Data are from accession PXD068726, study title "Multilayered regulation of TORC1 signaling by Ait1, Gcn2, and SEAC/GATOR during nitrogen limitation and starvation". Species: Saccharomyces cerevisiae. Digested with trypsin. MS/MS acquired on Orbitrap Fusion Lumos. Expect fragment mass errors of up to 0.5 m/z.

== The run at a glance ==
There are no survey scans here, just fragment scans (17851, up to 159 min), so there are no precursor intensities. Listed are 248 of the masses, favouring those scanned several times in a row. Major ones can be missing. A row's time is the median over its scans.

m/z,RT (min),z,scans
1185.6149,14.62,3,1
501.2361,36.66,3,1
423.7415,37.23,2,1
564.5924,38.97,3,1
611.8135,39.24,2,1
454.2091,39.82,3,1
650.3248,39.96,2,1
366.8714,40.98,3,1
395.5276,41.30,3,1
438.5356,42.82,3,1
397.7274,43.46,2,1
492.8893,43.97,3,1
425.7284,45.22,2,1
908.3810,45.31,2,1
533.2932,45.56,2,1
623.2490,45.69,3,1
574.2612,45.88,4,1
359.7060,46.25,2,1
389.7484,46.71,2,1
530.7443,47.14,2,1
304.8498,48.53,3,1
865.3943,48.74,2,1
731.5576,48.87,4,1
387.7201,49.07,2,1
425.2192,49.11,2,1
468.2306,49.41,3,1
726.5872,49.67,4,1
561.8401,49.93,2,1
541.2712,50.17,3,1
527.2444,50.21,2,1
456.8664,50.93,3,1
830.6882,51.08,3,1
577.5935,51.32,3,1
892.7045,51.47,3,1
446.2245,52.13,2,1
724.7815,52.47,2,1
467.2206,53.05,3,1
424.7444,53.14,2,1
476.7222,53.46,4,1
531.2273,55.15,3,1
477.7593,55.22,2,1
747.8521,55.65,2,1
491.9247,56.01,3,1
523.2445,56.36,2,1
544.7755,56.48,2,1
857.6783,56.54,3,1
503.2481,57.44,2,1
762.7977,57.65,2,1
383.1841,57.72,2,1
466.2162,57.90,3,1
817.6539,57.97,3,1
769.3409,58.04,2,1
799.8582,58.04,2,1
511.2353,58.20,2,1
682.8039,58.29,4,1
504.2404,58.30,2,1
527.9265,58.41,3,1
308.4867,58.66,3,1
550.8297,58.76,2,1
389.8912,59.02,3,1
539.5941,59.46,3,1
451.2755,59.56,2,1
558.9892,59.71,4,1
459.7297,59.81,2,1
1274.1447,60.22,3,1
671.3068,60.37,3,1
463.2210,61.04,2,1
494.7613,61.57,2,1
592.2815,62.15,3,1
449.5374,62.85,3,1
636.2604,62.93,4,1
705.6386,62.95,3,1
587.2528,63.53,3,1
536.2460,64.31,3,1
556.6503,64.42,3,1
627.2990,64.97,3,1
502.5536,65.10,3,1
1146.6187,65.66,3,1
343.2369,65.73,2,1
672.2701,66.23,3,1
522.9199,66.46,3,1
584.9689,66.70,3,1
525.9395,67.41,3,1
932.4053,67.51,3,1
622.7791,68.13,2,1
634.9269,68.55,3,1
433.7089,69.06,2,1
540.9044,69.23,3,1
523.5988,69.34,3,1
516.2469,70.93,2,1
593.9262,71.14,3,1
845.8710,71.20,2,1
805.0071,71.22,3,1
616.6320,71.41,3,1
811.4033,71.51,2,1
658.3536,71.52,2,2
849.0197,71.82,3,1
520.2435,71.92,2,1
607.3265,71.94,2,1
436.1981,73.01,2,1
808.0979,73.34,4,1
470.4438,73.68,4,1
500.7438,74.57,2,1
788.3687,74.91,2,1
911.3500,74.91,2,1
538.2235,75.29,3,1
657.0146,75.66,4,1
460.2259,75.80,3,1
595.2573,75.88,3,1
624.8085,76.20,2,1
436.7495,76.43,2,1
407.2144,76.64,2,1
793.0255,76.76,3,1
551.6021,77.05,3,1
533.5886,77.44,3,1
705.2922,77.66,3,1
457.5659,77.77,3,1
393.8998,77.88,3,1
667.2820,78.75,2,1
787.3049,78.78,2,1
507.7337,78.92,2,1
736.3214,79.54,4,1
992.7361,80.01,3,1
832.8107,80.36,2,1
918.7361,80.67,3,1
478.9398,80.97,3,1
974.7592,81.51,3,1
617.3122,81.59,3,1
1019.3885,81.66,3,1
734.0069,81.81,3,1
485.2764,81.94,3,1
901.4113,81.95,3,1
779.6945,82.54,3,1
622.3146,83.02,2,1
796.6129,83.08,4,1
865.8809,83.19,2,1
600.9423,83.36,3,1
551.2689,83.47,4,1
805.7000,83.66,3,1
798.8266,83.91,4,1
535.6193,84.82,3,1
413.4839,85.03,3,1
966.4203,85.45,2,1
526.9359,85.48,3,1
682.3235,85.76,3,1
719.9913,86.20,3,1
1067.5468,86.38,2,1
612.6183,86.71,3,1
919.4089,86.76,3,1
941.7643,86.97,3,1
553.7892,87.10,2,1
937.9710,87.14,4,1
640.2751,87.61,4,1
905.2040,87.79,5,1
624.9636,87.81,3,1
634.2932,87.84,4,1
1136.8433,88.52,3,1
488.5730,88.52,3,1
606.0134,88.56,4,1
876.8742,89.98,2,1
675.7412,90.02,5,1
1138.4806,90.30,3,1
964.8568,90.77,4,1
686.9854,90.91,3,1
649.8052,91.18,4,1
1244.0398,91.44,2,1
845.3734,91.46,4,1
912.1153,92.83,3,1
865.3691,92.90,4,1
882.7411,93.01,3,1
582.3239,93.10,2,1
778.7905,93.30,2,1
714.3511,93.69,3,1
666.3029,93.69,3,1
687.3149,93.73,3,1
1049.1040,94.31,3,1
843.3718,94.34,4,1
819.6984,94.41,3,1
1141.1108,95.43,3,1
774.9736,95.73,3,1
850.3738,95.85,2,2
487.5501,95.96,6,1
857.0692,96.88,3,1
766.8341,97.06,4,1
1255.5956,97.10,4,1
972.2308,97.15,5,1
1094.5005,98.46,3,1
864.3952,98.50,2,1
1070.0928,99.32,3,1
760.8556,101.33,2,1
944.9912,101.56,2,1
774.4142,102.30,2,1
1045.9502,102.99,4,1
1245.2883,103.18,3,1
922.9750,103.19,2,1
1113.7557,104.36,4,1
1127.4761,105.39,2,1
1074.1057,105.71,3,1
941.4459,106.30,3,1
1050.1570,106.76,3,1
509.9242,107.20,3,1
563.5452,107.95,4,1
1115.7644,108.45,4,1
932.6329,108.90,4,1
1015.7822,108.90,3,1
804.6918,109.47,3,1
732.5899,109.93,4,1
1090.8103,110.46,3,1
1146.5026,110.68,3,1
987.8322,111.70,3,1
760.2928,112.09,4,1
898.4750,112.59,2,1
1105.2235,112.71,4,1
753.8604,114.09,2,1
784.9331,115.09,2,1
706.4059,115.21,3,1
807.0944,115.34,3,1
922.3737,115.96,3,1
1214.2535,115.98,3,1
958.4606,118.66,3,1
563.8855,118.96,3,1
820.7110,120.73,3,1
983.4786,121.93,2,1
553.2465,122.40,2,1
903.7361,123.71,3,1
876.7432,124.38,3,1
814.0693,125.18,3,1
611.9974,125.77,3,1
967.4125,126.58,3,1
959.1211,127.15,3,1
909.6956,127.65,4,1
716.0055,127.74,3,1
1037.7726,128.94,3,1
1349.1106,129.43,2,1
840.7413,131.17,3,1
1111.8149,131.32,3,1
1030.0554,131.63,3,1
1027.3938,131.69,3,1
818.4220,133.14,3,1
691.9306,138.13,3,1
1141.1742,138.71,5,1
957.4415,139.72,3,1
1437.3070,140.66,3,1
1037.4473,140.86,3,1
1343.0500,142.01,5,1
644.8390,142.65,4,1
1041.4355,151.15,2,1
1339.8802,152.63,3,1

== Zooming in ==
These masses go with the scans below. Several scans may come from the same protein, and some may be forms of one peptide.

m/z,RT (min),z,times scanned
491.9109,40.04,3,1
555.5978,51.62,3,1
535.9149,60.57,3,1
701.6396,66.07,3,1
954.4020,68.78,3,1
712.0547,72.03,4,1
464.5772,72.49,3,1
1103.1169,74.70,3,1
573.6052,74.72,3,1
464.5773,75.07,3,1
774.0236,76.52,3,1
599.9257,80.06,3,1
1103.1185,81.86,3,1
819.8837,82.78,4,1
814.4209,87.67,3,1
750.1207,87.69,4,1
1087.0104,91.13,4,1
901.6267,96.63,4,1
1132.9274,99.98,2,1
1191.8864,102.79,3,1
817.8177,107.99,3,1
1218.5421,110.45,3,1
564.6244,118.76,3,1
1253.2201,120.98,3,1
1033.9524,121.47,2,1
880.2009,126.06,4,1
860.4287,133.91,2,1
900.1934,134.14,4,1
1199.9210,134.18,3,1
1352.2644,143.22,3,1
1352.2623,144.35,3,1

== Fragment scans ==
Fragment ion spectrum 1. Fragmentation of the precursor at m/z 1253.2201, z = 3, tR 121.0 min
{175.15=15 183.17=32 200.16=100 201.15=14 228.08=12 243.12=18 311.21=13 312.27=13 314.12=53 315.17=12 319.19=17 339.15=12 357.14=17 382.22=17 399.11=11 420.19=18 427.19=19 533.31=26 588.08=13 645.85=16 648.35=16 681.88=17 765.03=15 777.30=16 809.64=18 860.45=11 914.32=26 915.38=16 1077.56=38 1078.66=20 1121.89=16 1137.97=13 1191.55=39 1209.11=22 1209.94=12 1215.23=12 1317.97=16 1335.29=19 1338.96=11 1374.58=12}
Call: AQNIESSIIEEEEEAEEQNNS[+79.9663]INYHEDITGSR (confidence 0.45); or AQNIESS[+79.9663]IIEEEEEAEEQNNSINYHEDITGSR (confidence 0.25); or AQNIES[+79.9663]SIIEEEEEAEEQNNSINYHEDITGSR (confidence 0.20)
Protein: Protein BNI4 (BNI4, P53858)
Explained peaks (best match):
* 175.15 = y1
* 183.17 = b2-NH3
* 200.16 = b2
* 314.12 = b3
* 319.19 = y3
* 420.19 = y4
* 427.19 = b4
* 533.31 = y5
* 648.35 = y6
* 777.30 = y7
* 914.32 = y8 or y15^2
* 1077.56 = y9
* 1078.66 = y9 M+1
* 1191.55 = y10

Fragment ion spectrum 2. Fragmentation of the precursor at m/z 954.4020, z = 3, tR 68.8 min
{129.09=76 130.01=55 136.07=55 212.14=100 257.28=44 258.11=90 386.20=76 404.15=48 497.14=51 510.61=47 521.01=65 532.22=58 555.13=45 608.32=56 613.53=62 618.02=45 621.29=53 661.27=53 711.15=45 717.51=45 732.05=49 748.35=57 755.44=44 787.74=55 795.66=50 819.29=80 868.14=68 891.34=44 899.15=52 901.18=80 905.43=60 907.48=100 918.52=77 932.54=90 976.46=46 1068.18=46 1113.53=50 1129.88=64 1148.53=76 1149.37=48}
Call: M[+15.9949]KDDLEAIQS[+79.9663]NNEEDDEKEQEQK (confidence 0.90)
Protein: Ubiquitin carboxyl-terminal hydrolase 1 (UBP1, P25037)
Explained peaks:
* 129.09 = y1-H2O
* 257.28 = y2-H2O
* 404.15 = y3
* 532.22 = y4
* 661.27 = y5
* 748.35 = b6
* 819.29 = b7
* 901.18 = y14^2
* 918.52 = y7
* 932.54 = b8
* 1148.53 = y9
* 1149.37 = y9 M+1

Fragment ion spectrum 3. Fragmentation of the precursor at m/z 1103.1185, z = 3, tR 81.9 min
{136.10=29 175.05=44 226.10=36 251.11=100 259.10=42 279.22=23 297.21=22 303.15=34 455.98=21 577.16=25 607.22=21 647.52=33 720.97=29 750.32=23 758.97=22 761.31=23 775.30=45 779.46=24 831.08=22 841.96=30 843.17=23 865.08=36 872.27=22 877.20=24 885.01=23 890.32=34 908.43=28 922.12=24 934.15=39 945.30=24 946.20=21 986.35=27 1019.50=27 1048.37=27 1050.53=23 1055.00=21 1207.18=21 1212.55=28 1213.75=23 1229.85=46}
Call: DYEEELANDQEEEEGQGEGHEN[+0.9840]QSQEQR (confidence 0.75); or DYEEELANDQEEEEGQGEGHENQ[+0.9840]SQEQR (confidence 0.10)
Protein: Cell division control protein 3 (CDC3, P32457)
Explained peaks (best match):
* 136.10 = imm(Y)
* 175.05 = y1
* 251.11 = a2
* 279.22 = b2
* 303.15 = y2
* 607.22 = y10^2
* 761.31 = b6-H2O
* 775.30 = y6
* 872.27 = y7-H2O
* 890.32 = y7
* 922.12 = y16^2
* 986.35 = y17^2
* 1019.50 = y8
* 1048.37 = b18^2
* 1229.85 = y21^2

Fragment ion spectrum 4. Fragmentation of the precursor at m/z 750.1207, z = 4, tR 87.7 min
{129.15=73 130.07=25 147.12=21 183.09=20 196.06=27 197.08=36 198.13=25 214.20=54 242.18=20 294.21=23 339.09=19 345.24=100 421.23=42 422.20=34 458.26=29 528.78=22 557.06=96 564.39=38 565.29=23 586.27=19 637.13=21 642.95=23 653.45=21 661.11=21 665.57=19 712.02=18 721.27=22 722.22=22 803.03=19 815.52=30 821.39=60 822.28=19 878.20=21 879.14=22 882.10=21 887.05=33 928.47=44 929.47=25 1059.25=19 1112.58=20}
Call: QINT[+79.9663]PLQEHVREDDDAKNDLQLPTK (confidence 0.99)
Protein: Protein BNI4 (BNI4, P53858)
Explained peaks:
* 129.15 = y1-H2O
* 147.12 = y1
* 214.20 = a2
* 242.18 = b2
* 339.09 = b3-NH3
* 345.24 = y3
* 458.26 = y4
* 528.78 = y9^2 or y14-H2O^3
* 564.39 = y10^2
* 586.27 = y5
* 665.57 = y17^3
* 878.20 = b14^2
* 887.05 = b15-H3PO4^2
* 928.47 = y8
* 929.47 = y8 M+1

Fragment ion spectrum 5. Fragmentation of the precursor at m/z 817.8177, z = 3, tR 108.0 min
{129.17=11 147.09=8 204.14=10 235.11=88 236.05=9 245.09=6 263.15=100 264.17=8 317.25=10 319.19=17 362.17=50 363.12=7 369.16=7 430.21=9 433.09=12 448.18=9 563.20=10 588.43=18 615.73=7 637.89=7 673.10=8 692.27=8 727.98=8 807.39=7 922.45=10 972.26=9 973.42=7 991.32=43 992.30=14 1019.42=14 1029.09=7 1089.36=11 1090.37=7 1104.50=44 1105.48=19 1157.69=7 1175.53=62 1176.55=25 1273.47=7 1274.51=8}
Call: TRVSKGMLFGVVAISFGLVATAVK (confidence 0.90)
Protein: Vacuolar protein sorting-associated protein 64 (VPS64, Q03944)
Explained peaks:
* 147.09 = y1
* 245.09 = y5^2
* 317.25 = y3
* 588.43 = y6
* 1175.53 = y23^2

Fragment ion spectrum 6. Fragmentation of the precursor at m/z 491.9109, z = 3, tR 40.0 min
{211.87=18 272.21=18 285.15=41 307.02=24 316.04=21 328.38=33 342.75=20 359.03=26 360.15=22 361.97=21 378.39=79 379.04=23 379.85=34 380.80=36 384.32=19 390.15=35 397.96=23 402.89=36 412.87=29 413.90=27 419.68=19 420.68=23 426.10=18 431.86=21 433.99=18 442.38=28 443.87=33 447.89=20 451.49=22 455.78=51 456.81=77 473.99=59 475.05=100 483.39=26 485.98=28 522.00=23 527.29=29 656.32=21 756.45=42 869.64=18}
Call: NNSTSTITQHSQR (confidence 0.99)
Protein: CRE-binding bZIP protein SKO1 (SKO1, Q02100)
Explained peaks:
* 285.15 = y2-H2O
* 316.04 = b3
* 328.38 = y5^2
* 379.04 = y6^2
* 390.15 = y3
* 527.29 = y4
* 756.45 = y6
* 869.64 = y7

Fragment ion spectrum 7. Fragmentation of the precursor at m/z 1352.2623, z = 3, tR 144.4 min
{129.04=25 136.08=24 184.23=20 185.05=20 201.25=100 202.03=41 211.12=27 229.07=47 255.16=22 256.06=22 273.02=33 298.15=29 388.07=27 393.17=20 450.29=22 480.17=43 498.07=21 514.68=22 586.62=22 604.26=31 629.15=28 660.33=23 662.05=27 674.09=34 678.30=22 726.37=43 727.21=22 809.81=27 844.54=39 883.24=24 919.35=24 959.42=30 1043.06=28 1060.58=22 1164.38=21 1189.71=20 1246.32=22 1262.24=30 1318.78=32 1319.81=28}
Call: DIS[+79.9663]NYDPLN[+0.9840]GEVDGVTSDDEDEYIEETDALGNTIKK (confidence 0.50); or DIS[+79.9663]N[+0.9840]YDPLNGEVDGVTSDDEDEYIEETDALGNTIKK (confidence 0.30); or DISNYDPLNGEVDGVTS[+79.9663]DDEDEYIEETDALGNTIKK isolated at M+1 (confidence 0.05)
Protein: Ubiquitin carboxyl-terminal hydrolase 1 (UBP1, P25037)
Explained peaks (best match):
* 129.04 = y1-H2O
* 136.08 = imm(Y)
* 201.25 = a2
* 211.12 = b2-H2O
* 229.07 = b2
* 298.15 = b3-H3PO4
* 388.07 = y3
* 480.17 = y9^2
* 660.33 = y6
* 844.54 = y8
* 959.42 = y9
* 1060.58 = y10
* 1189.71 = y11
* 1318.78 = y12

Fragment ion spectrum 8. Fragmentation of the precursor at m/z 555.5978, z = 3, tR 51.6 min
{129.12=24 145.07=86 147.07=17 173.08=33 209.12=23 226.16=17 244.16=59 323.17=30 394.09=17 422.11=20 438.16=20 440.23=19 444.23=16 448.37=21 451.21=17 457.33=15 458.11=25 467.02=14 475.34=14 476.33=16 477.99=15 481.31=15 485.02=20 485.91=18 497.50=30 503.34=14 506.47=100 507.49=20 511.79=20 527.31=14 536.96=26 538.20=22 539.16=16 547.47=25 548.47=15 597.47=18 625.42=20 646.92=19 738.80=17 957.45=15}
Call: TANSVHSNTQSLT[+79.9663]PK (confidence 0.90); or TANSVHSNTQS[+79.9663]LTPK (confidence 0.05)
Protein: Maintenance of telomere capping protein 4 (MTC4, P38335)
Explained peaks (best match):
* 129.12 = y1-H2O
* 145.07 = a2
* 147.07 = y1
* 173.08 = b2
* 226.16 = y2-H2O
* 244.16 = y2
* 440.23 = y4-H3PO4
* 485.02 = y8^2
* 511.79 = b10-H2O^2
* 527.31 = y5-H3PO4
* 625.42 = y5
* 957.45 = y9-H3PO4

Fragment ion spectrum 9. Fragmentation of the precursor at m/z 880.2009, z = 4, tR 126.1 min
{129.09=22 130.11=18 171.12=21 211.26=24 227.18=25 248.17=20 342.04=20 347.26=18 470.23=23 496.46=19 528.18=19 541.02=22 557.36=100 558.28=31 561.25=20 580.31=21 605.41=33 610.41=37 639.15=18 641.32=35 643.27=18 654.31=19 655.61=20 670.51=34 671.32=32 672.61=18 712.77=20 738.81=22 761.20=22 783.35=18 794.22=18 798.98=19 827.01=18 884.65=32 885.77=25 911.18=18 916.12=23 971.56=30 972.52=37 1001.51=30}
Call: TSHKMS[+79.9663]PTSSIIGIPEDGELSGNQSTILPIVTK (confidence 0.40); or TS[+79.9663]HKMSPTSSIIGIPEDGELSGNQSTILPIVTK (confidence 0.15); or TSHKMSPTS[+79.9663]SIIGIPEDGELSGNQSTILPIVTK (confidence 0.10); or TSHKMSPTSS[+79.9663]IIGIPEDGELSGNQSTILPIVTK (confidence 0.10)
Protein: Protein CASP (COY1, P34237), if the peptide is right
Explained peaks (best match):
* 129.09 = y1-H2O
* 171.12 = b2-H2O
* 248.17 = y2
* 347.26 = y3
* 470.23 = b9-H3PO4^2
* 557.36 = y5
* 558.28 = y5 M+1
* 654.31 = b6-H3PO4
* 655.61 = b13-H3PO4^2
* 670.51 = y6
* 783.35 = y7
* 884.65 = y8
* 911.18 = b18-H3PO4^2
* 971.56 = y9

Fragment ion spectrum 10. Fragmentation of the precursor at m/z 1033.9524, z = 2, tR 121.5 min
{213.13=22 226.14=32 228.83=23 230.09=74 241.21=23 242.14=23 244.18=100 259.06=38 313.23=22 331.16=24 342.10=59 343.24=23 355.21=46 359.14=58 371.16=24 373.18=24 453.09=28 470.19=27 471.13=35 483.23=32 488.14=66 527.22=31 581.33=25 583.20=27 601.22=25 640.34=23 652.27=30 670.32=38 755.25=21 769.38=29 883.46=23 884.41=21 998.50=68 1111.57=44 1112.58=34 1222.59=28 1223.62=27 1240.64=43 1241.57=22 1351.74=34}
Call: DNEELQEIDNVS[+79.9663]LDEPK (confidence 0.99)
Protein: Ubiquitin carboxyl-terminal hydrolase 1 (UBP1, P25037)
Explained peaks:
* 213.13 = b2-NH3
* 226.14 = y2-H2O
* 230.09 = b2
* 244.18 = y2
* 331.16 = a3
* 342.10 = b3-NH3
* 355.21 = y3-H2O
* 359.14 = b3
* 373.18 = y3
* 470.19 = b4-H2O or y4-H2O
* 471.13 = b4-NH3
* 488.14 = b4
* 583.20 = b5-H2O
* 601.22 = b5
* 670.32 = y6-H3PO4
* 769.38 = y7-H3PO4
* 883.46 = y8-H3PO4
* 998.50 = y9-H3PO4
* 1111.57 = y10-H3PO4
* 1112.58 = y10-H3PO4 M+1
* 1240.64 = y11-H3PO4
* 1241.57 = y11-H3PO4 M+1

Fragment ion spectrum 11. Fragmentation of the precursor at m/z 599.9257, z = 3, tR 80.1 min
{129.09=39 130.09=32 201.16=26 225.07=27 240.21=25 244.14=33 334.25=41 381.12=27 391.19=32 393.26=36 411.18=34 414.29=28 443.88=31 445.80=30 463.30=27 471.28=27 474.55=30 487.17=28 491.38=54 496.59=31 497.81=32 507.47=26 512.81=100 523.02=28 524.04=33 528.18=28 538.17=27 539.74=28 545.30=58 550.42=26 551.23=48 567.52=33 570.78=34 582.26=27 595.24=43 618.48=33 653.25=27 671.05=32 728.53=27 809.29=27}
Call: SHS[+79.9663]VPDLNTATPSS[+79.9663]PK (confidence 0.30); or SHSVPDLNTAT[+79.9663]PS[+79.9663]SPK (confidence 0.30); or SHSVPDLNT[+79.9663]ATPS[+79.9663]SPK (confidence 0.10); or S[+79.9663]HSVPDLNTATPSS[+79.9663]PK (confidence 0.05)
Protein: Low affinity vacuolar monovalent cation/H(+) antiporter (VNX1, P42839), if the peptide is right
Explained peaks (best match):
* 129.09 = y1-H2O
* 225.07 = b2
* 244.14 = y2
* 411.18 = y3
* 539.74 = y10-NH3^2 or y10-H2O^2
* 567.52 = precursor-H3PO4^3
* 595.24 = y5

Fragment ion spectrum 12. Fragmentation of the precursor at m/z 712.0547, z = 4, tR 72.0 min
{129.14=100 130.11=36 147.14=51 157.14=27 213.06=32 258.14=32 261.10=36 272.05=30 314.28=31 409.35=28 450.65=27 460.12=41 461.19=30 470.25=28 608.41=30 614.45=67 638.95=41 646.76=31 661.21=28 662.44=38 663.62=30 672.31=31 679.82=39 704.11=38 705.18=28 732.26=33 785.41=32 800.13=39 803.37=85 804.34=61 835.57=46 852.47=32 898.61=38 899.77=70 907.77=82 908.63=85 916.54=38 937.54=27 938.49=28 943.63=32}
Relative to scan 2, this peptide measures about 15.99 Da lighter. Recurring here: scan 2's y5. Shifted by that mass: that scan's b6 to 732.26, b7 to 803.37, b8 to 916.54.
Call: MKDDLEAIQS[+79.9663]NNEEDDEKEQEQK (confidence 0.99)
Protein: Ubiquitin carboxyl-terminal hydrolase 1 (UBP1, P25037)
Explained peaks:
* 129.14 = y1-H2O
* 147.14 = y1
* 614.45 = b11-H3PO4^2
* 661.21 = y5
* 704.11 = y11^2
* 732.26 = b6
* 803.37 = b7
* 916.54 = b8

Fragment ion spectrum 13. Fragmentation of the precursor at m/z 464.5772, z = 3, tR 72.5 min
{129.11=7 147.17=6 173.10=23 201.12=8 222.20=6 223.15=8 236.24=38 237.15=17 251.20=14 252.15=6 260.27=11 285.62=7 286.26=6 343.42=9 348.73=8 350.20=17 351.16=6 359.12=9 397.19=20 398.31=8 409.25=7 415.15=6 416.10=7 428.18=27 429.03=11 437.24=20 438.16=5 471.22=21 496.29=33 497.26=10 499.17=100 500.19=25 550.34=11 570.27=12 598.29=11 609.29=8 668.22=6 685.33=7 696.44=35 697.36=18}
Call: RSDS[+79.9663]AVSIVHLK (confidence 0.85); or RS[+79.9663]DSAVSIVHLK (confidence 0.15)
Protein: Glycerol-3-phosphate dehydrogenase [NAD(+)] 2, mitochondrial (GPD2, P41911)
Explained peaks (best match):
* 147.17 = y1
* 260.27 = y2
* 343.42 = b7-H3PO4^2
* 359.12 = b3
* 397.19 = y3
* 428.18 = b4-H3PO4
* 429.03 = b4-H3PO4 M+1
* 496.29 = y4
* 497.26 = y4 M+1
* 499.17 = b5-H3PO4
* 500.19 = b5-H3PO4 M+1
* 598.29 = b6-H3PO4
* 609.29 = y5
* 685.33 = b7-H3PO4
* 696.44 = y6
* 697.36 = y6 M+1

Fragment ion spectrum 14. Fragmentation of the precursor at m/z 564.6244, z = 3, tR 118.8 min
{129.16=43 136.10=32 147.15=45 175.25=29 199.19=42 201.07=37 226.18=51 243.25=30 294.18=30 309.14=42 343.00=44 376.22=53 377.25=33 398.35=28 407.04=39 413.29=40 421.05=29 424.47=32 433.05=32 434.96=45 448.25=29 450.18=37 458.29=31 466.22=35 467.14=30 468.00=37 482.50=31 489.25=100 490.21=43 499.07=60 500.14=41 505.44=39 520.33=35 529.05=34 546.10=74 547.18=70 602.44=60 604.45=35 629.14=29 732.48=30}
Call: KPT[+79.9663]PLNMDLILGGDK (confidence 0.99)
Protein: Protein BNI4 (BNI4, P53858)
Explained peaks:
* 129.16 = y1-H2O
* 147.15 = y1
* 226.18 = b2
* 309.14 = b5^2 or b3-H3PO4
* 376.22 = y4
* 489.25 = y5
* 490.21 = y5 M+1
* 546.10 = b9^2
* 602.44 = y6 or b10^2

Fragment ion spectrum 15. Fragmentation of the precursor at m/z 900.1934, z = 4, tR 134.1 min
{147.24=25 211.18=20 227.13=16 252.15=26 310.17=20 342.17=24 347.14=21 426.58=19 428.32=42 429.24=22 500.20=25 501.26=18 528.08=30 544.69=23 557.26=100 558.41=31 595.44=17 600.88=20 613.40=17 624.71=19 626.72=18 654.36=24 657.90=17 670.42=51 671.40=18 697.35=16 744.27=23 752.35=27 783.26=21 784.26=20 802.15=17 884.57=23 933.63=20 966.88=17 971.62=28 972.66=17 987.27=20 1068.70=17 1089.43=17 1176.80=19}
Call: TSHKMS[+79.9663]PTSS[+79.9663]IIGIPEDGELSGNQSTILPIVTK (confidence 0.15); or TSHKMS[+79.9663]PTS[+79.9663]SIIGIPEDGELSGNQSTILPIVTK (confidence 0.15); or TSHKMS[+79.9663]PTSSIIGIPEDGELS[+79.9663]GNQSTILPIVTK (confidence 0.10); or TSHKMS[+79.9663]PT[+79.9663]SSIIGIPEDGELSGNQSTILPIVTK (confidence 0.05)
Protein: Protein CASP (COY1, P34237), if the peptide is right
Explained peaks (best match):
* 147.24 = y1
* 347.14 = y3
* 426.58 = b8-H3PO4^2
* 557.26 = y5
* 558.41 = y5 M+1
* 654.36 = b6-H3PO4
* 670.42 = y6
* 671.40 = y6 M+1
* 744.27 = b13^2 or b21-H3PO4^3
* 752.35 = b6
* 884.57 = y8
* 971.62 = y9 or b17^2

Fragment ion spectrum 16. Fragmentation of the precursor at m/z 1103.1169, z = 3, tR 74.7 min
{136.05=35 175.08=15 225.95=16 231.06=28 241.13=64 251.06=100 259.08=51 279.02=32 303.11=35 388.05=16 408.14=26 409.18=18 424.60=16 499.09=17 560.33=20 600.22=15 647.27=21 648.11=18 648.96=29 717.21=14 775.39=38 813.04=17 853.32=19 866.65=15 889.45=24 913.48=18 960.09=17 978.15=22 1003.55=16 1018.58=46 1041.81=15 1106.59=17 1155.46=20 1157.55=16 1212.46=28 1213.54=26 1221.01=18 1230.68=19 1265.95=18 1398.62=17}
Call: DYEEELANDQ[+0.9840]EEEEGQGEGHENQSQEQR (confidence 0.25); or DYEEELANDQEEEEGQ[+0.9840]GEGHENQSQEQR (confidence 0.20); or DYEEELAN[+0.9840]DQEEEEGQGEGHENQSQEQR (confidence 0.20); or DYEEELANDQEEEEGQGEGHENQSQEQR isolated at M+1 (confidence 0.15)
Protein: Cell division control protein 3 (CDC3, P32457)
Explained peaks (best match):
* 136.05 = imm(Y)
* 175.08 = y1
* 251.06 = a2
* 279.02 = b2
* 303.11 = y2
* 408.14 = b3
* 560.33 = y4
* 647.27 = y5
* 775.39 = y6
* 889.45 = y7
* 1018.58 = y8
* 1155.46 = y9
* 1212.46 = y10
* 1213.54 = y10 M+1
* 1398.62 = y12

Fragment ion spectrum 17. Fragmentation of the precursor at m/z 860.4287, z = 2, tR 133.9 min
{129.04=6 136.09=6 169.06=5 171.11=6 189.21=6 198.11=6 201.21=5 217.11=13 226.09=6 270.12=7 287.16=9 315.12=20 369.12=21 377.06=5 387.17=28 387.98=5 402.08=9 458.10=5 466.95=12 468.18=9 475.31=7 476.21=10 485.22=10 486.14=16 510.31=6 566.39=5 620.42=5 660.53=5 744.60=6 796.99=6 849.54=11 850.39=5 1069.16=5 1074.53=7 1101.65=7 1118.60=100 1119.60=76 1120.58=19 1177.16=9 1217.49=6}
Call: S[+79.9663]FSTVPATPLTYSLR (confidence 0.90)
Protein: Ubiquitin carboxyl-terminal hydrolase 1 (UBP1, P25037)
Explained peaks:
* 136.09 = imm(Y)
* 217.11 = b2-H3PO4
* 270.12 = y2-H2O
* 287.16 = a2
* 315.12 = b2
* 402.08 = b3
* 466.95 = y8-H2O^2
* 475.31 = a4
* 476.21 = y8^2
* 485.22 = b4-H2O
* 486.14 = b4-NH3
* 849.54 = y7
* 850.39 = y7 M+1
* 1101.65 = y10-NH3
* 1118.60 = y10
* 1119.60 = y10 M+1

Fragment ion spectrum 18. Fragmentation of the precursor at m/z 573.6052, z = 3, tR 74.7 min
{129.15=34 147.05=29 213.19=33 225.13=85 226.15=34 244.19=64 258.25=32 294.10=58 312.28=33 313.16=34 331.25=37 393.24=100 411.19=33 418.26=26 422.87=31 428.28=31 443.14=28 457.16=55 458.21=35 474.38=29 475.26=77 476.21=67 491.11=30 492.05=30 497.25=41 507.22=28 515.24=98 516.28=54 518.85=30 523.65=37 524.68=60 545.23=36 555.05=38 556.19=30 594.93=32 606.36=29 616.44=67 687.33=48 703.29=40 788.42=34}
Call: SHS[+79.9663]VPDLNTATPSSPK isolated at M+1 (confidence 0.85); or S[+79.9663]HSVPDLNTATPSSPK isolated at M+1 (confidence 0.10); or SHSVPDLNT[+79.9663]ATPSSPK isolated at M+1 (confidence 0.05)
Protein: Low affinity vacuolar monovalent cation/H(+) antiporter (VNX1, P42839)
Explained peaks (best match):
* 129.15 = y1-H2O
* 147.05 = y1
* 225.13 = b2
* 244.19 = y2
* 294.10 = b3-H3PO4
* 331.25 = y3
* 393.24 = b4-H3PO4
* 418.26 = y4
* 491.11 = b4
* 507.22 = b9-H2O^2
* 515.24 = y5
* 616.44 = y6
* 687.33 = y7
* 703.29 = b6
* 788.42 = y8

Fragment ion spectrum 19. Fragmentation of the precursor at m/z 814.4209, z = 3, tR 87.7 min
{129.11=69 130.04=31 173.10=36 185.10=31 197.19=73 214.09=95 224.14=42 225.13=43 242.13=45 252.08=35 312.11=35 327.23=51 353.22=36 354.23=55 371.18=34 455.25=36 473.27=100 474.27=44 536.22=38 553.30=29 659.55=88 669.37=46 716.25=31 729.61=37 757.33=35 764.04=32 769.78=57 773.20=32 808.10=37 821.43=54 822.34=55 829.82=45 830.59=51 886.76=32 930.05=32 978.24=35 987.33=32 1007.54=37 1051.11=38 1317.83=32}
Call: QLELSINSAS[+79.9663]PNVNHSPVPTKK isolated at M+1 (confidence 0.75); or QLELSINS[+79.9663]ASPNVNHSPVPTKK isolated at M+1 (confidence 0.15)
Protein: Cell division control protein 3 (CDC3, P32457)
Explained peaks (best match):
* 129.11 = y1-H2O
* 214.09 = a2
* 242.13 = b2
* 371.18 = b3
* 473.27 = y4
* 553.30 = b5-H2O
* 659.55 = y12^2
* 669.37 = y6
* 729.61 = y14-H3PO4^2
* 808.10 = precursor-H2O^3
* 822.34 = y15^2
* 886.76 = b16^2 or y17-H3PO4^2
* 1007.54 = y9
* 1317.83 = y12

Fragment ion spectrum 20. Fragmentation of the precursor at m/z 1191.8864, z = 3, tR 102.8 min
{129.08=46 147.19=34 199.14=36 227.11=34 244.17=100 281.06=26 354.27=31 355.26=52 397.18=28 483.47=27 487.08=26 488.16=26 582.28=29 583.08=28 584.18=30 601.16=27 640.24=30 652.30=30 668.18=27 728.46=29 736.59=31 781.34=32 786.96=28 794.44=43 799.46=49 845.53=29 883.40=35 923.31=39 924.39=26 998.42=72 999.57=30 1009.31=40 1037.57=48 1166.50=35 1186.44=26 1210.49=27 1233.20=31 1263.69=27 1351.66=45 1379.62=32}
Call: IIEHSDVENENVKDNEELQEIDNVS[+79.9663]LDEPK (confidence 0.90)
Protein: Ubiquitin carboxyl-terminal hydrolase 1 (UBP1, P25037)
Explained peaks:
* 129.08 = y1-H2O
* 147.19 = y1
* 199.14 = a2
* 227.11 = b2
* 244.17 = y2
* 488.16 = y4
* 584.18 = b10^2 or y5-NH3
* 601.16 = y5
* 794.44 = b7
* 883.40 = y8-H3PO4
* 923.31 = b8
* 924.39 = b8 M+1
* 998.42 = b17^2 or y9-H3PO4
* 1037.57 = b9
* 1166.50 = b10
* 1263.69 = b11-NH3
* 1379.62 = b12

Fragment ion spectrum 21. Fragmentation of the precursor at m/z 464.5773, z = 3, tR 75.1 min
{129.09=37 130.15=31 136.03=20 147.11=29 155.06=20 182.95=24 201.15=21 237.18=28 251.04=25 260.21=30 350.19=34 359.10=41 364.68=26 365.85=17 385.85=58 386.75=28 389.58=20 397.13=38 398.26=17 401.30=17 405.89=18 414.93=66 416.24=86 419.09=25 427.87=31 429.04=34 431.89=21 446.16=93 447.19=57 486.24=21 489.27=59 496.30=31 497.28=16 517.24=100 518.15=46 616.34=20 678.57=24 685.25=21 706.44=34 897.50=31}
Same precursor as scan 13, but 3 min later. A modification may sit on another residue here, which would move the fragments between the two sites. The peaks in common include scan 13's b3, y1, y2, y3 and y4.
Call: RSDSAVS[+79.9663]IVHLK (confidence 0.98)
Protein: Glycerol-3-phosphate dehydrogenase [NAD(+)] 2, mitochondrial (GPD2, P41911)
Explained peaks:
* 129.09 = a1 or y1-H2O
* 147.11 = y1
* 260.21 = y2
* 359.10 = b3
* 397.13 = y3
* 416.24 = b11^3
* 431.89 = precursor-H3PO4^3
* 446.16 = b4
* 489.27 = b9-H2O^2 or a5
* 496.30 = y4
* 517.24 = b5 or y9^2
* 616.34 = b6
* 685.25 = b7-H3PO4
* 897.50 = b9-H3PO4

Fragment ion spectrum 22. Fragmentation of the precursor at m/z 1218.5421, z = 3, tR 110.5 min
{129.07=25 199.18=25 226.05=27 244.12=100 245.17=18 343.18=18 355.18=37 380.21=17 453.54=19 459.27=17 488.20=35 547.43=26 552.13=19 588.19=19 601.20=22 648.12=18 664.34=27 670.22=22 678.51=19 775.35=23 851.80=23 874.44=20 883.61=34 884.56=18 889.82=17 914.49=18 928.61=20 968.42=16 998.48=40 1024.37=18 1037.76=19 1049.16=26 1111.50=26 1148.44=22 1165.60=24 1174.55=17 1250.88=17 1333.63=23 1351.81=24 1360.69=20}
Relative to scan 20, the neutral mass is about 79.97 Da heavier. Shared peaks include scan 20's y2, y4 and y5. Moved by the same mass: that scan's b7 to 874.44.
Call: IIEHS[+79.9663]DVENENVKDNEELQEIDNVS[+79.9663]LDEPK (confidence 0.99)
Protein: Ubiquitin carboxyl-terminal hydrolase 1 (UBP1, P25037)
Explained peaks:
* 129.07 = y1-H2O
* 199.18 = a2
* 226.05 = y2-H2O
* 244.12 = y2
* 355.18 = y3-H2O
* 453.54 = b8-H3PO4^2
* 488.20 = y4
* 601.20 = y5
* 670.22 = y6-H3PO4 or y11^2
* 775.35 = b6
* 851.80 = b14^2 or y22-H3PO4^3
* 874.44 = b7
* 883.61 = y8-H3PO4
* 884.56 = y8-H3PO4 M+1
* 998.48 = y9-H3PO4
* 1037.76 = b17^2
* 1049.16 = y18-H3PO4^2
* 1111.50 = y10-H3PO4
* 1148.44 = b10-H3PO4 or y29-H3PO4^3
* 1360.69 = b11

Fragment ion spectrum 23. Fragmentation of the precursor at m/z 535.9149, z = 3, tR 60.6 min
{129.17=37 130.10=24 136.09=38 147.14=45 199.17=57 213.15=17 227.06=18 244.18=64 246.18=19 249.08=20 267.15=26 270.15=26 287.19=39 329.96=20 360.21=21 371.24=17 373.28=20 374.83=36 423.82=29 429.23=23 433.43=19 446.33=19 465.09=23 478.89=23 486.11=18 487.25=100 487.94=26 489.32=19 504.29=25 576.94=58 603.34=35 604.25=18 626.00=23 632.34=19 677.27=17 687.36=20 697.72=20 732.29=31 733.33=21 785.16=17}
Call: IIEHS[+79.9663]DVENENVK (confidence 0.99)
Protein: Ubiquitin carboxyl-terminal hydrolase 1 (UBP1, P25037)
Explained peaks:
* 129.17 = y1-H2O
* 147.14 = y1
* 199.17 = a2
* 227.06 = b2
* 246.18 = y2
* 360.21 = y3
* 489.32 = y4
* 576.94 = y10-H3PO4^2
* 603.34 = y5
* 604.25 = y5 M+1
* 626.00 = y10^2
* 677.27 = b6-H3PO4
* 732.29 = y6

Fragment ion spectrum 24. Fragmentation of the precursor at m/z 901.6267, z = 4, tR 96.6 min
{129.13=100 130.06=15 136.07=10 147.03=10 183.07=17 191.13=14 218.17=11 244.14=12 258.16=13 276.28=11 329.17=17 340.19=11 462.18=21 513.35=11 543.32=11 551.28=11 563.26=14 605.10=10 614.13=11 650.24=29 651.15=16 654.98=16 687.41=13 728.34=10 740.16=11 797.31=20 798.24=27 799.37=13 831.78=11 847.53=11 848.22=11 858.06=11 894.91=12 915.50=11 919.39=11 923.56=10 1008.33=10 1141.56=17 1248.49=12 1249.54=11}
Call: unidentified

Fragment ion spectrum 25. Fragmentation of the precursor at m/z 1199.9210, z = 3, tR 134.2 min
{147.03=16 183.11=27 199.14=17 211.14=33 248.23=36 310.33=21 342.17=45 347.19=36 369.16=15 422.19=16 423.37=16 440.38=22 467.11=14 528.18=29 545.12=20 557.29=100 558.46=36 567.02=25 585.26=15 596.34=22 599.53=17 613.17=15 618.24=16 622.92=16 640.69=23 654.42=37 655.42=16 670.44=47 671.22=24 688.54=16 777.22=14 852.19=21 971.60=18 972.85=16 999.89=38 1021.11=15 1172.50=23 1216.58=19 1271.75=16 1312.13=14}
Call: TSHKMS[+79.9663]PTSSIIGIPEDGELS[+79.9663]GNQSTILPIVTK (confidence 0.20); or TSHKMS[+79.9663]PTSS[+79.9663]IIGIPEDGELSGNQSTILPIVTK (confidence 0.15); or TSHKMS[+79.9663]PTS[+79.9663]SIIGIPEDGELSGNQSTILPIVTK (confidence 0.10); or TSHKMS[+79.9663]PT[+79.9663]SSIIGIPEDGELSGNQSTILPIVTK (confidence 0.05)
Protein: Protein CASP (COY1, P34237), if the peptide is right
Explained peaks (best match):
* 147.03 = y1
* 248.23 = y2
* 347.19 = y3
* 557.29 = y5
* 558.46 = y5 M+1
* 585.26 = b5
* 654.42 = b6-H3PO4
* 670.44 = y6
* 971.60 = y9

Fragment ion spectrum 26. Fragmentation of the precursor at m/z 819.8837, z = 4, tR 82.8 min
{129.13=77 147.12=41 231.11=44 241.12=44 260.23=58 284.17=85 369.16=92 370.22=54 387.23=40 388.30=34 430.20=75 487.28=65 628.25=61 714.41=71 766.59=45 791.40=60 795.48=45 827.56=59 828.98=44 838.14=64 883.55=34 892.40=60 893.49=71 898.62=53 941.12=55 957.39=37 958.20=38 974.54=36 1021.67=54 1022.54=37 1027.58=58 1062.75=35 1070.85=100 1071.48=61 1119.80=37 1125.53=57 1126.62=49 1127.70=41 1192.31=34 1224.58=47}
Call: EEQVS[+79.9663]IKQDPEQEERQHDQFNDVQIK (confidence 0.99)
Protein: Cell division control protein 3 (CDC3, P32457)
Explained peaks:
* 129.13 = y1-H2O
* 147.12 = y1
* 231.11 = a2
* 260.23 = y2
* 387.23 = b3
* 487.28 = y4
* 714.41 = y17^3
* 795.48 = precursor-H3PO4^4
* 828.98 = y13^2
* 838.14 = y20^3
* 893.49 = y14^2
* 957.39 = y15^2
* 1070.85 = y17^2
* 1192.31 = y19^2

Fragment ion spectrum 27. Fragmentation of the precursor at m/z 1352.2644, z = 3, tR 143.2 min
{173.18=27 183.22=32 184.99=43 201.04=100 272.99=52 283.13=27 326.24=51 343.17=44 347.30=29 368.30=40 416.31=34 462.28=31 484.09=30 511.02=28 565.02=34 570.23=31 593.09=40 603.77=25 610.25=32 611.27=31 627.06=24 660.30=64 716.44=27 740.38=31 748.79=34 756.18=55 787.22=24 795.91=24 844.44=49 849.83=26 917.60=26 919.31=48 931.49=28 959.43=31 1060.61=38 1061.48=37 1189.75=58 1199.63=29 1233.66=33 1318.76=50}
Call: DISNYDPLN[+0.9840]GEVDGVTS[+79.9663]DDEDEYIEETDALGNTIKK (confidence 0.70); or DISNYDPLNGEVDGVTS[+79.9663]DDEDEYIEETDALGNTIKK isolated at M+1 (confidence 0.10); or DISNYDPLNGEVDGVT[+79.9663]SDDEDEYIEETDALGNTIKK isolated at M+1 (confidence 0.05)
Protein: Ubiquitin carboxyl-terminal hydrolase 1 (UBP1, P25037)
Explained peaks (best match):
* 201.04 = a2
* 593.09 = b5
* 660.30 = y6
* 716.44 = y13^2
* 787.22 = b7-H2O
* 844.44 = y8
* 849.83 = y22-H2O^3
* 959.43 = y9
* 1060.61 = y10
* 1189.75 = y11
* 1233.66 = y21^2
* 1318.76 = y12

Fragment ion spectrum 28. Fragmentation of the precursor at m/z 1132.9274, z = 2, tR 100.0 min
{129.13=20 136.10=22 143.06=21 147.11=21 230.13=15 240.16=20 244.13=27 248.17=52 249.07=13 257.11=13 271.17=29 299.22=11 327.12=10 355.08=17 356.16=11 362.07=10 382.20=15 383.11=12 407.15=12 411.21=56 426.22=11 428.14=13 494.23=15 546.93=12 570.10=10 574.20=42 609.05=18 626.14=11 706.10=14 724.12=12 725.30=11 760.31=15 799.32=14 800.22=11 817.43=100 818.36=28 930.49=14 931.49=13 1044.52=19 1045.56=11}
Call: AAQQDS[+79.9663]S[+79.9663]EDENIGGEYYTK (confidence 0.99)
Protein: Ubiquitin carboxyl-terminal hydrolase 1 (UBP1, P25037)
Explained peaks:
* 129.13 = y1-H2O
* 136.10 = imm(Y)
* 143.06 = b2
* 147.11 = y1
* 230.13 = y2-H2O
* 248.17 = y2
* 271.17 = b3
* 382.20 = b4-NH3
* 411.21 = y3
* 574.20 = y4
* 760.31 = y6
* 799.32 = y7-H2O
* 817.43 = y7
* 818.36 = y7 M+1
* 930.49 = y8
* 1044.52 = y9
* 1045.56 = y9 M+1

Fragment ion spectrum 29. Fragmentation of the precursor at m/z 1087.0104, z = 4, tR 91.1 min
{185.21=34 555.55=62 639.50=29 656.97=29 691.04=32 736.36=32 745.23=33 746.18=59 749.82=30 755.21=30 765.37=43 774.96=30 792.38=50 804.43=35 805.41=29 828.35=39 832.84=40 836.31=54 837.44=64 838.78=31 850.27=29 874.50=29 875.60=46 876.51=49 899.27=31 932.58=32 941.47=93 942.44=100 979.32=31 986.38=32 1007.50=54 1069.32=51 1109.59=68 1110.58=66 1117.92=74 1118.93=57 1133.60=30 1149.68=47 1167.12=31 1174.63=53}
Call: FQQREDHPAPATESSSLMPPANTTAT[+79.9663]PLNSNHPSYNSIR isolated at M+1 (confidence 0.30); or FQQREDHPAPAT[+79.9663]ESSSLMPPANTTATPLNSNHPSYNSIR isolated at M+1 (confidence 0.10); or FQQREDHPAPATES[+79.9663]SSLMPPANTTATPLNSNHPSYNSIR isolated at M+1 (confidence 0.10); or FQQREDHPAPATESS[+79.9663]SLMPPANTTATPLNSNHPSYNSIR isolated at M+1 (confidence 0.10)
Protein: Low affinity vacuolar monovalent cation/H(+) antiporter (VNX1, P42839), if the peptide is right
Explained peaks (best match):
* 555.55 = b9^2
* 639.50 = b11^2
* 804.43 = b6
* 941.47 = b7
* 1069.32 = y20-H3PO4^2 or y19^2
* 1109.59 = b9
* 1174.63 = y10

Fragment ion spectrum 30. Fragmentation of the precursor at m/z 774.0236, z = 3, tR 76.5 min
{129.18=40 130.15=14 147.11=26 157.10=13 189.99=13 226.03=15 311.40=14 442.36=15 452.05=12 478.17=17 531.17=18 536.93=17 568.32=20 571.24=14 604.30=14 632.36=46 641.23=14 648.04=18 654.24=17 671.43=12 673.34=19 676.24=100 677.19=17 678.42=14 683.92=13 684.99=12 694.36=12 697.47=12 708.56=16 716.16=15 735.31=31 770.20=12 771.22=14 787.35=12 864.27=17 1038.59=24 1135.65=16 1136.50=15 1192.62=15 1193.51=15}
Call: KAS[+79.9663]QSSTETQGPSSESGLMTVK (confidence 0.35); or KASQS[+79.9663]STETQGPSSESGLMTVK (confidence 0.25); or KASQSS[+79.9663]TETQGPSSESGLMTVK (confidence 0.20); or KASQSST[+79.9663]ETQGPSSESGLMTVK (confidence 0.10)
Protein: Serine/threonine-protein kinase YPK2/YKR2 (YPK2, P18961)
Explained peaks (best match):
* 129.18 = y1-H2O
* 147.11 = y1
* 452.05 = b9-H3PO4^2
* 478.17 = y4
* 568.32 = y11^2
* 571.24 = b6-H3PO4
* 676.24 = b13-H2O^2
* 735.31 = y7
* 770.20 = b7
* 864.27 = y8
* 1038.59 = y10 or b21-H3PO4^2
* 1135.65 = y11
* 1192.62 = y12

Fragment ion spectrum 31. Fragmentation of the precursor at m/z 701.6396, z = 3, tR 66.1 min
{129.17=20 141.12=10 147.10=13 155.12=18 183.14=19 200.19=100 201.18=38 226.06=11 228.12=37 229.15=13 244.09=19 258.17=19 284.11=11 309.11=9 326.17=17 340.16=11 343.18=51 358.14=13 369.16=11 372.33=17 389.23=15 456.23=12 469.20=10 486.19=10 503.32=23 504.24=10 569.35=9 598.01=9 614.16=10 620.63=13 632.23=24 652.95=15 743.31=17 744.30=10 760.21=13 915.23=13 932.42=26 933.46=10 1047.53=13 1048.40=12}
Call: NIDIEGNGNEDGDQENNQK (confidence 0.99)
Protein: Protein CASP (COY1, P34237)
Explained peaks:
* 147.10 = y1
* 200.19 = a2
* 228.12 = b2
* 258.17 = y2-NH3
* 326.17 = b3-NH3
* 343.18 = b3
* 389.23 = y3
* 456.23 = b4
* 486.19 = y4-NH3
* 503.32 = y4
* 504.24 = y4 M+1
* 632.23 = y5
* 743.31 = y6-NH3
* 744.30 = y6-NH3 M+1
* 760.21 = y14^2 or y6
* 932.42 = y8
* 933.46 = y8 M+1
* 1047.53 = y9

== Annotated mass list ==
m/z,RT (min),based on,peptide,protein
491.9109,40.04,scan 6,NNSTSTITQHSQR,SKO1
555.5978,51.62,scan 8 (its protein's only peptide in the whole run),TANSVHSNTQSLT[+79.9663]PK (site uncertain),MTC4 (rests on one peptide)
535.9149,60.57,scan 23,IIEHS[+79.9663]DVENENVK,UBP1
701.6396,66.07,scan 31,NIDIEGNGNEDGDQENNQK,COY1
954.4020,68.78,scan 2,M[+15.9949]KDDLEAIQS[+79.9663]NNEEDDEKEQEQK,UBP1
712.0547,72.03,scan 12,MKDDLEAIQS[+79.9663]NNEEDDEKEQEQK,UBP1
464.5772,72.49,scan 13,RSDS[+79.9663]AVSIVHLK (site uncertain),GPD2
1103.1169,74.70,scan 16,DYEEELANDQ[+0.9840]EEEEGQGEGHENQSQEQR (modification uncertain),CDC3
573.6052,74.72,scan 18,SHS[+79.9663]VPDLNTATPSSPK isolated at M+1 (site uncertain),VNX1
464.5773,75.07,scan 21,RSDSAVS[+79.9663]IVHLK,GPD2
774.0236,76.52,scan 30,KAS[+79.9663]QSSTETQGPSSESGLMTVK (site uncertain),YPK2
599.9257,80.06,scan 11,SHS[+79.9663]VPDLNTATPSS[+79.9663]PK (only a guess),"VNX1, if the peptide is right"
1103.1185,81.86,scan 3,DYEEELANDQEEEEGQGEGHEN[+0.9840]QSQEQR (site uncertain),CDC3
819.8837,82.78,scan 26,EEQVS[+79.9663]IKQDPEQEERQHDQFNDVQIK,CDC3
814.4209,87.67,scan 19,QLELSINSAS[+79.9663]PNVNHSPVPTKK isolated at M+1 (site uncertain),CDC3
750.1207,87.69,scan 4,QINT[+79.9663]PLQEHVREDDDAKNDLQLPTK,BNI4
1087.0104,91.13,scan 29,FQQREDHPAPATESSSLMPPANTTAT[+79.9663]PLNSNHPSYNSIR isolated at M+1 (only a guess),"VNX1, if the peptide is right"
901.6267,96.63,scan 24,unknown,-
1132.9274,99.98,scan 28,AAQQDS[+79.9663]S[+79.9663]EDENIGGEYYTK,UBP1
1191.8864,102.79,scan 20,IIEHSDVENENVKDNEELQEIDNVS[+79.9663]LDEPK,UBP1
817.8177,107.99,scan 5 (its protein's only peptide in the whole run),TRVSKGMLFGVVAISFGLVATAVK,VPS64 (rests on one peptide)
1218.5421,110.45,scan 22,IIEHS[+79.9663]DVENENVKDNEELQEIDNVS[+79.9663]LDEPK,UBP1
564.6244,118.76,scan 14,KPT[+79.9663]PLNMDLILGGDK,BNI4
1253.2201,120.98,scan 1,AQNIESSIIEEEEEAEEQNNS[+79.9663]INYHEDITGSR (site uncertain),BNI4
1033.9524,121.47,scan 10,DNEELQEIDNVS[+79.9663]LDEPK,UBP1
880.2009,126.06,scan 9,TSHKMS[+79.9663]PTSSIIGIPEDGELSGNQSTILPIVTK (only a guess),"COY1, if the peptide is right"
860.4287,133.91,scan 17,S[+79.9663]FSTVPATPLTYSLR,UBP1
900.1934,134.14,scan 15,TSHKMS[+79.9663]PTSS[+79.9663]IIGIPEDGELSGNQSTILPIVTK (only a guess),"COY1, if the peptide is right"
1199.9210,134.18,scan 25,TSHKMS[+79.9663]PTSSIIGIPEDGELS[+79.9663]GNQSTILPIVTK (only a guess),"COY1, if the peptide is right"
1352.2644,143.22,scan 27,DISNYDPLN[+0.9840]GEVDGVTS[+79.9663]DDEDEYIEETDALGNTIKK (modification uncertain),UBP1
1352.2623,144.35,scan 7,DIS[+79.9663]NYDPLN[+0.9840]GEVDGVTSDDEDEYIEETDALGNTIKK (modification uncertain),UBP1

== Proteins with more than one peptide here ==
- Scans 1, 4 and 14: 3 peptides of Protein BNI4 (BNI4, P53858). These scans cover residues 113-144 and 425-464 of its 892 residues.
- Scans 2, 7, 10, 12, 17, 20, 22, 23, 27 and 28: 7 peptides of Ubiquitin carboxyl-terminal hydrolase 1 (UBP1, P25037). These scans cover residues 525-543, 577-612, 614-643, 670-684 and 746-768 of its 809 residues.
- Scans 3, 16, 19 and 26: 3 peptides of Cell division control protein 3 (CDC3, P32457). These scans cover residues 5-30, 152-179 and 494-515 of its 520 residues.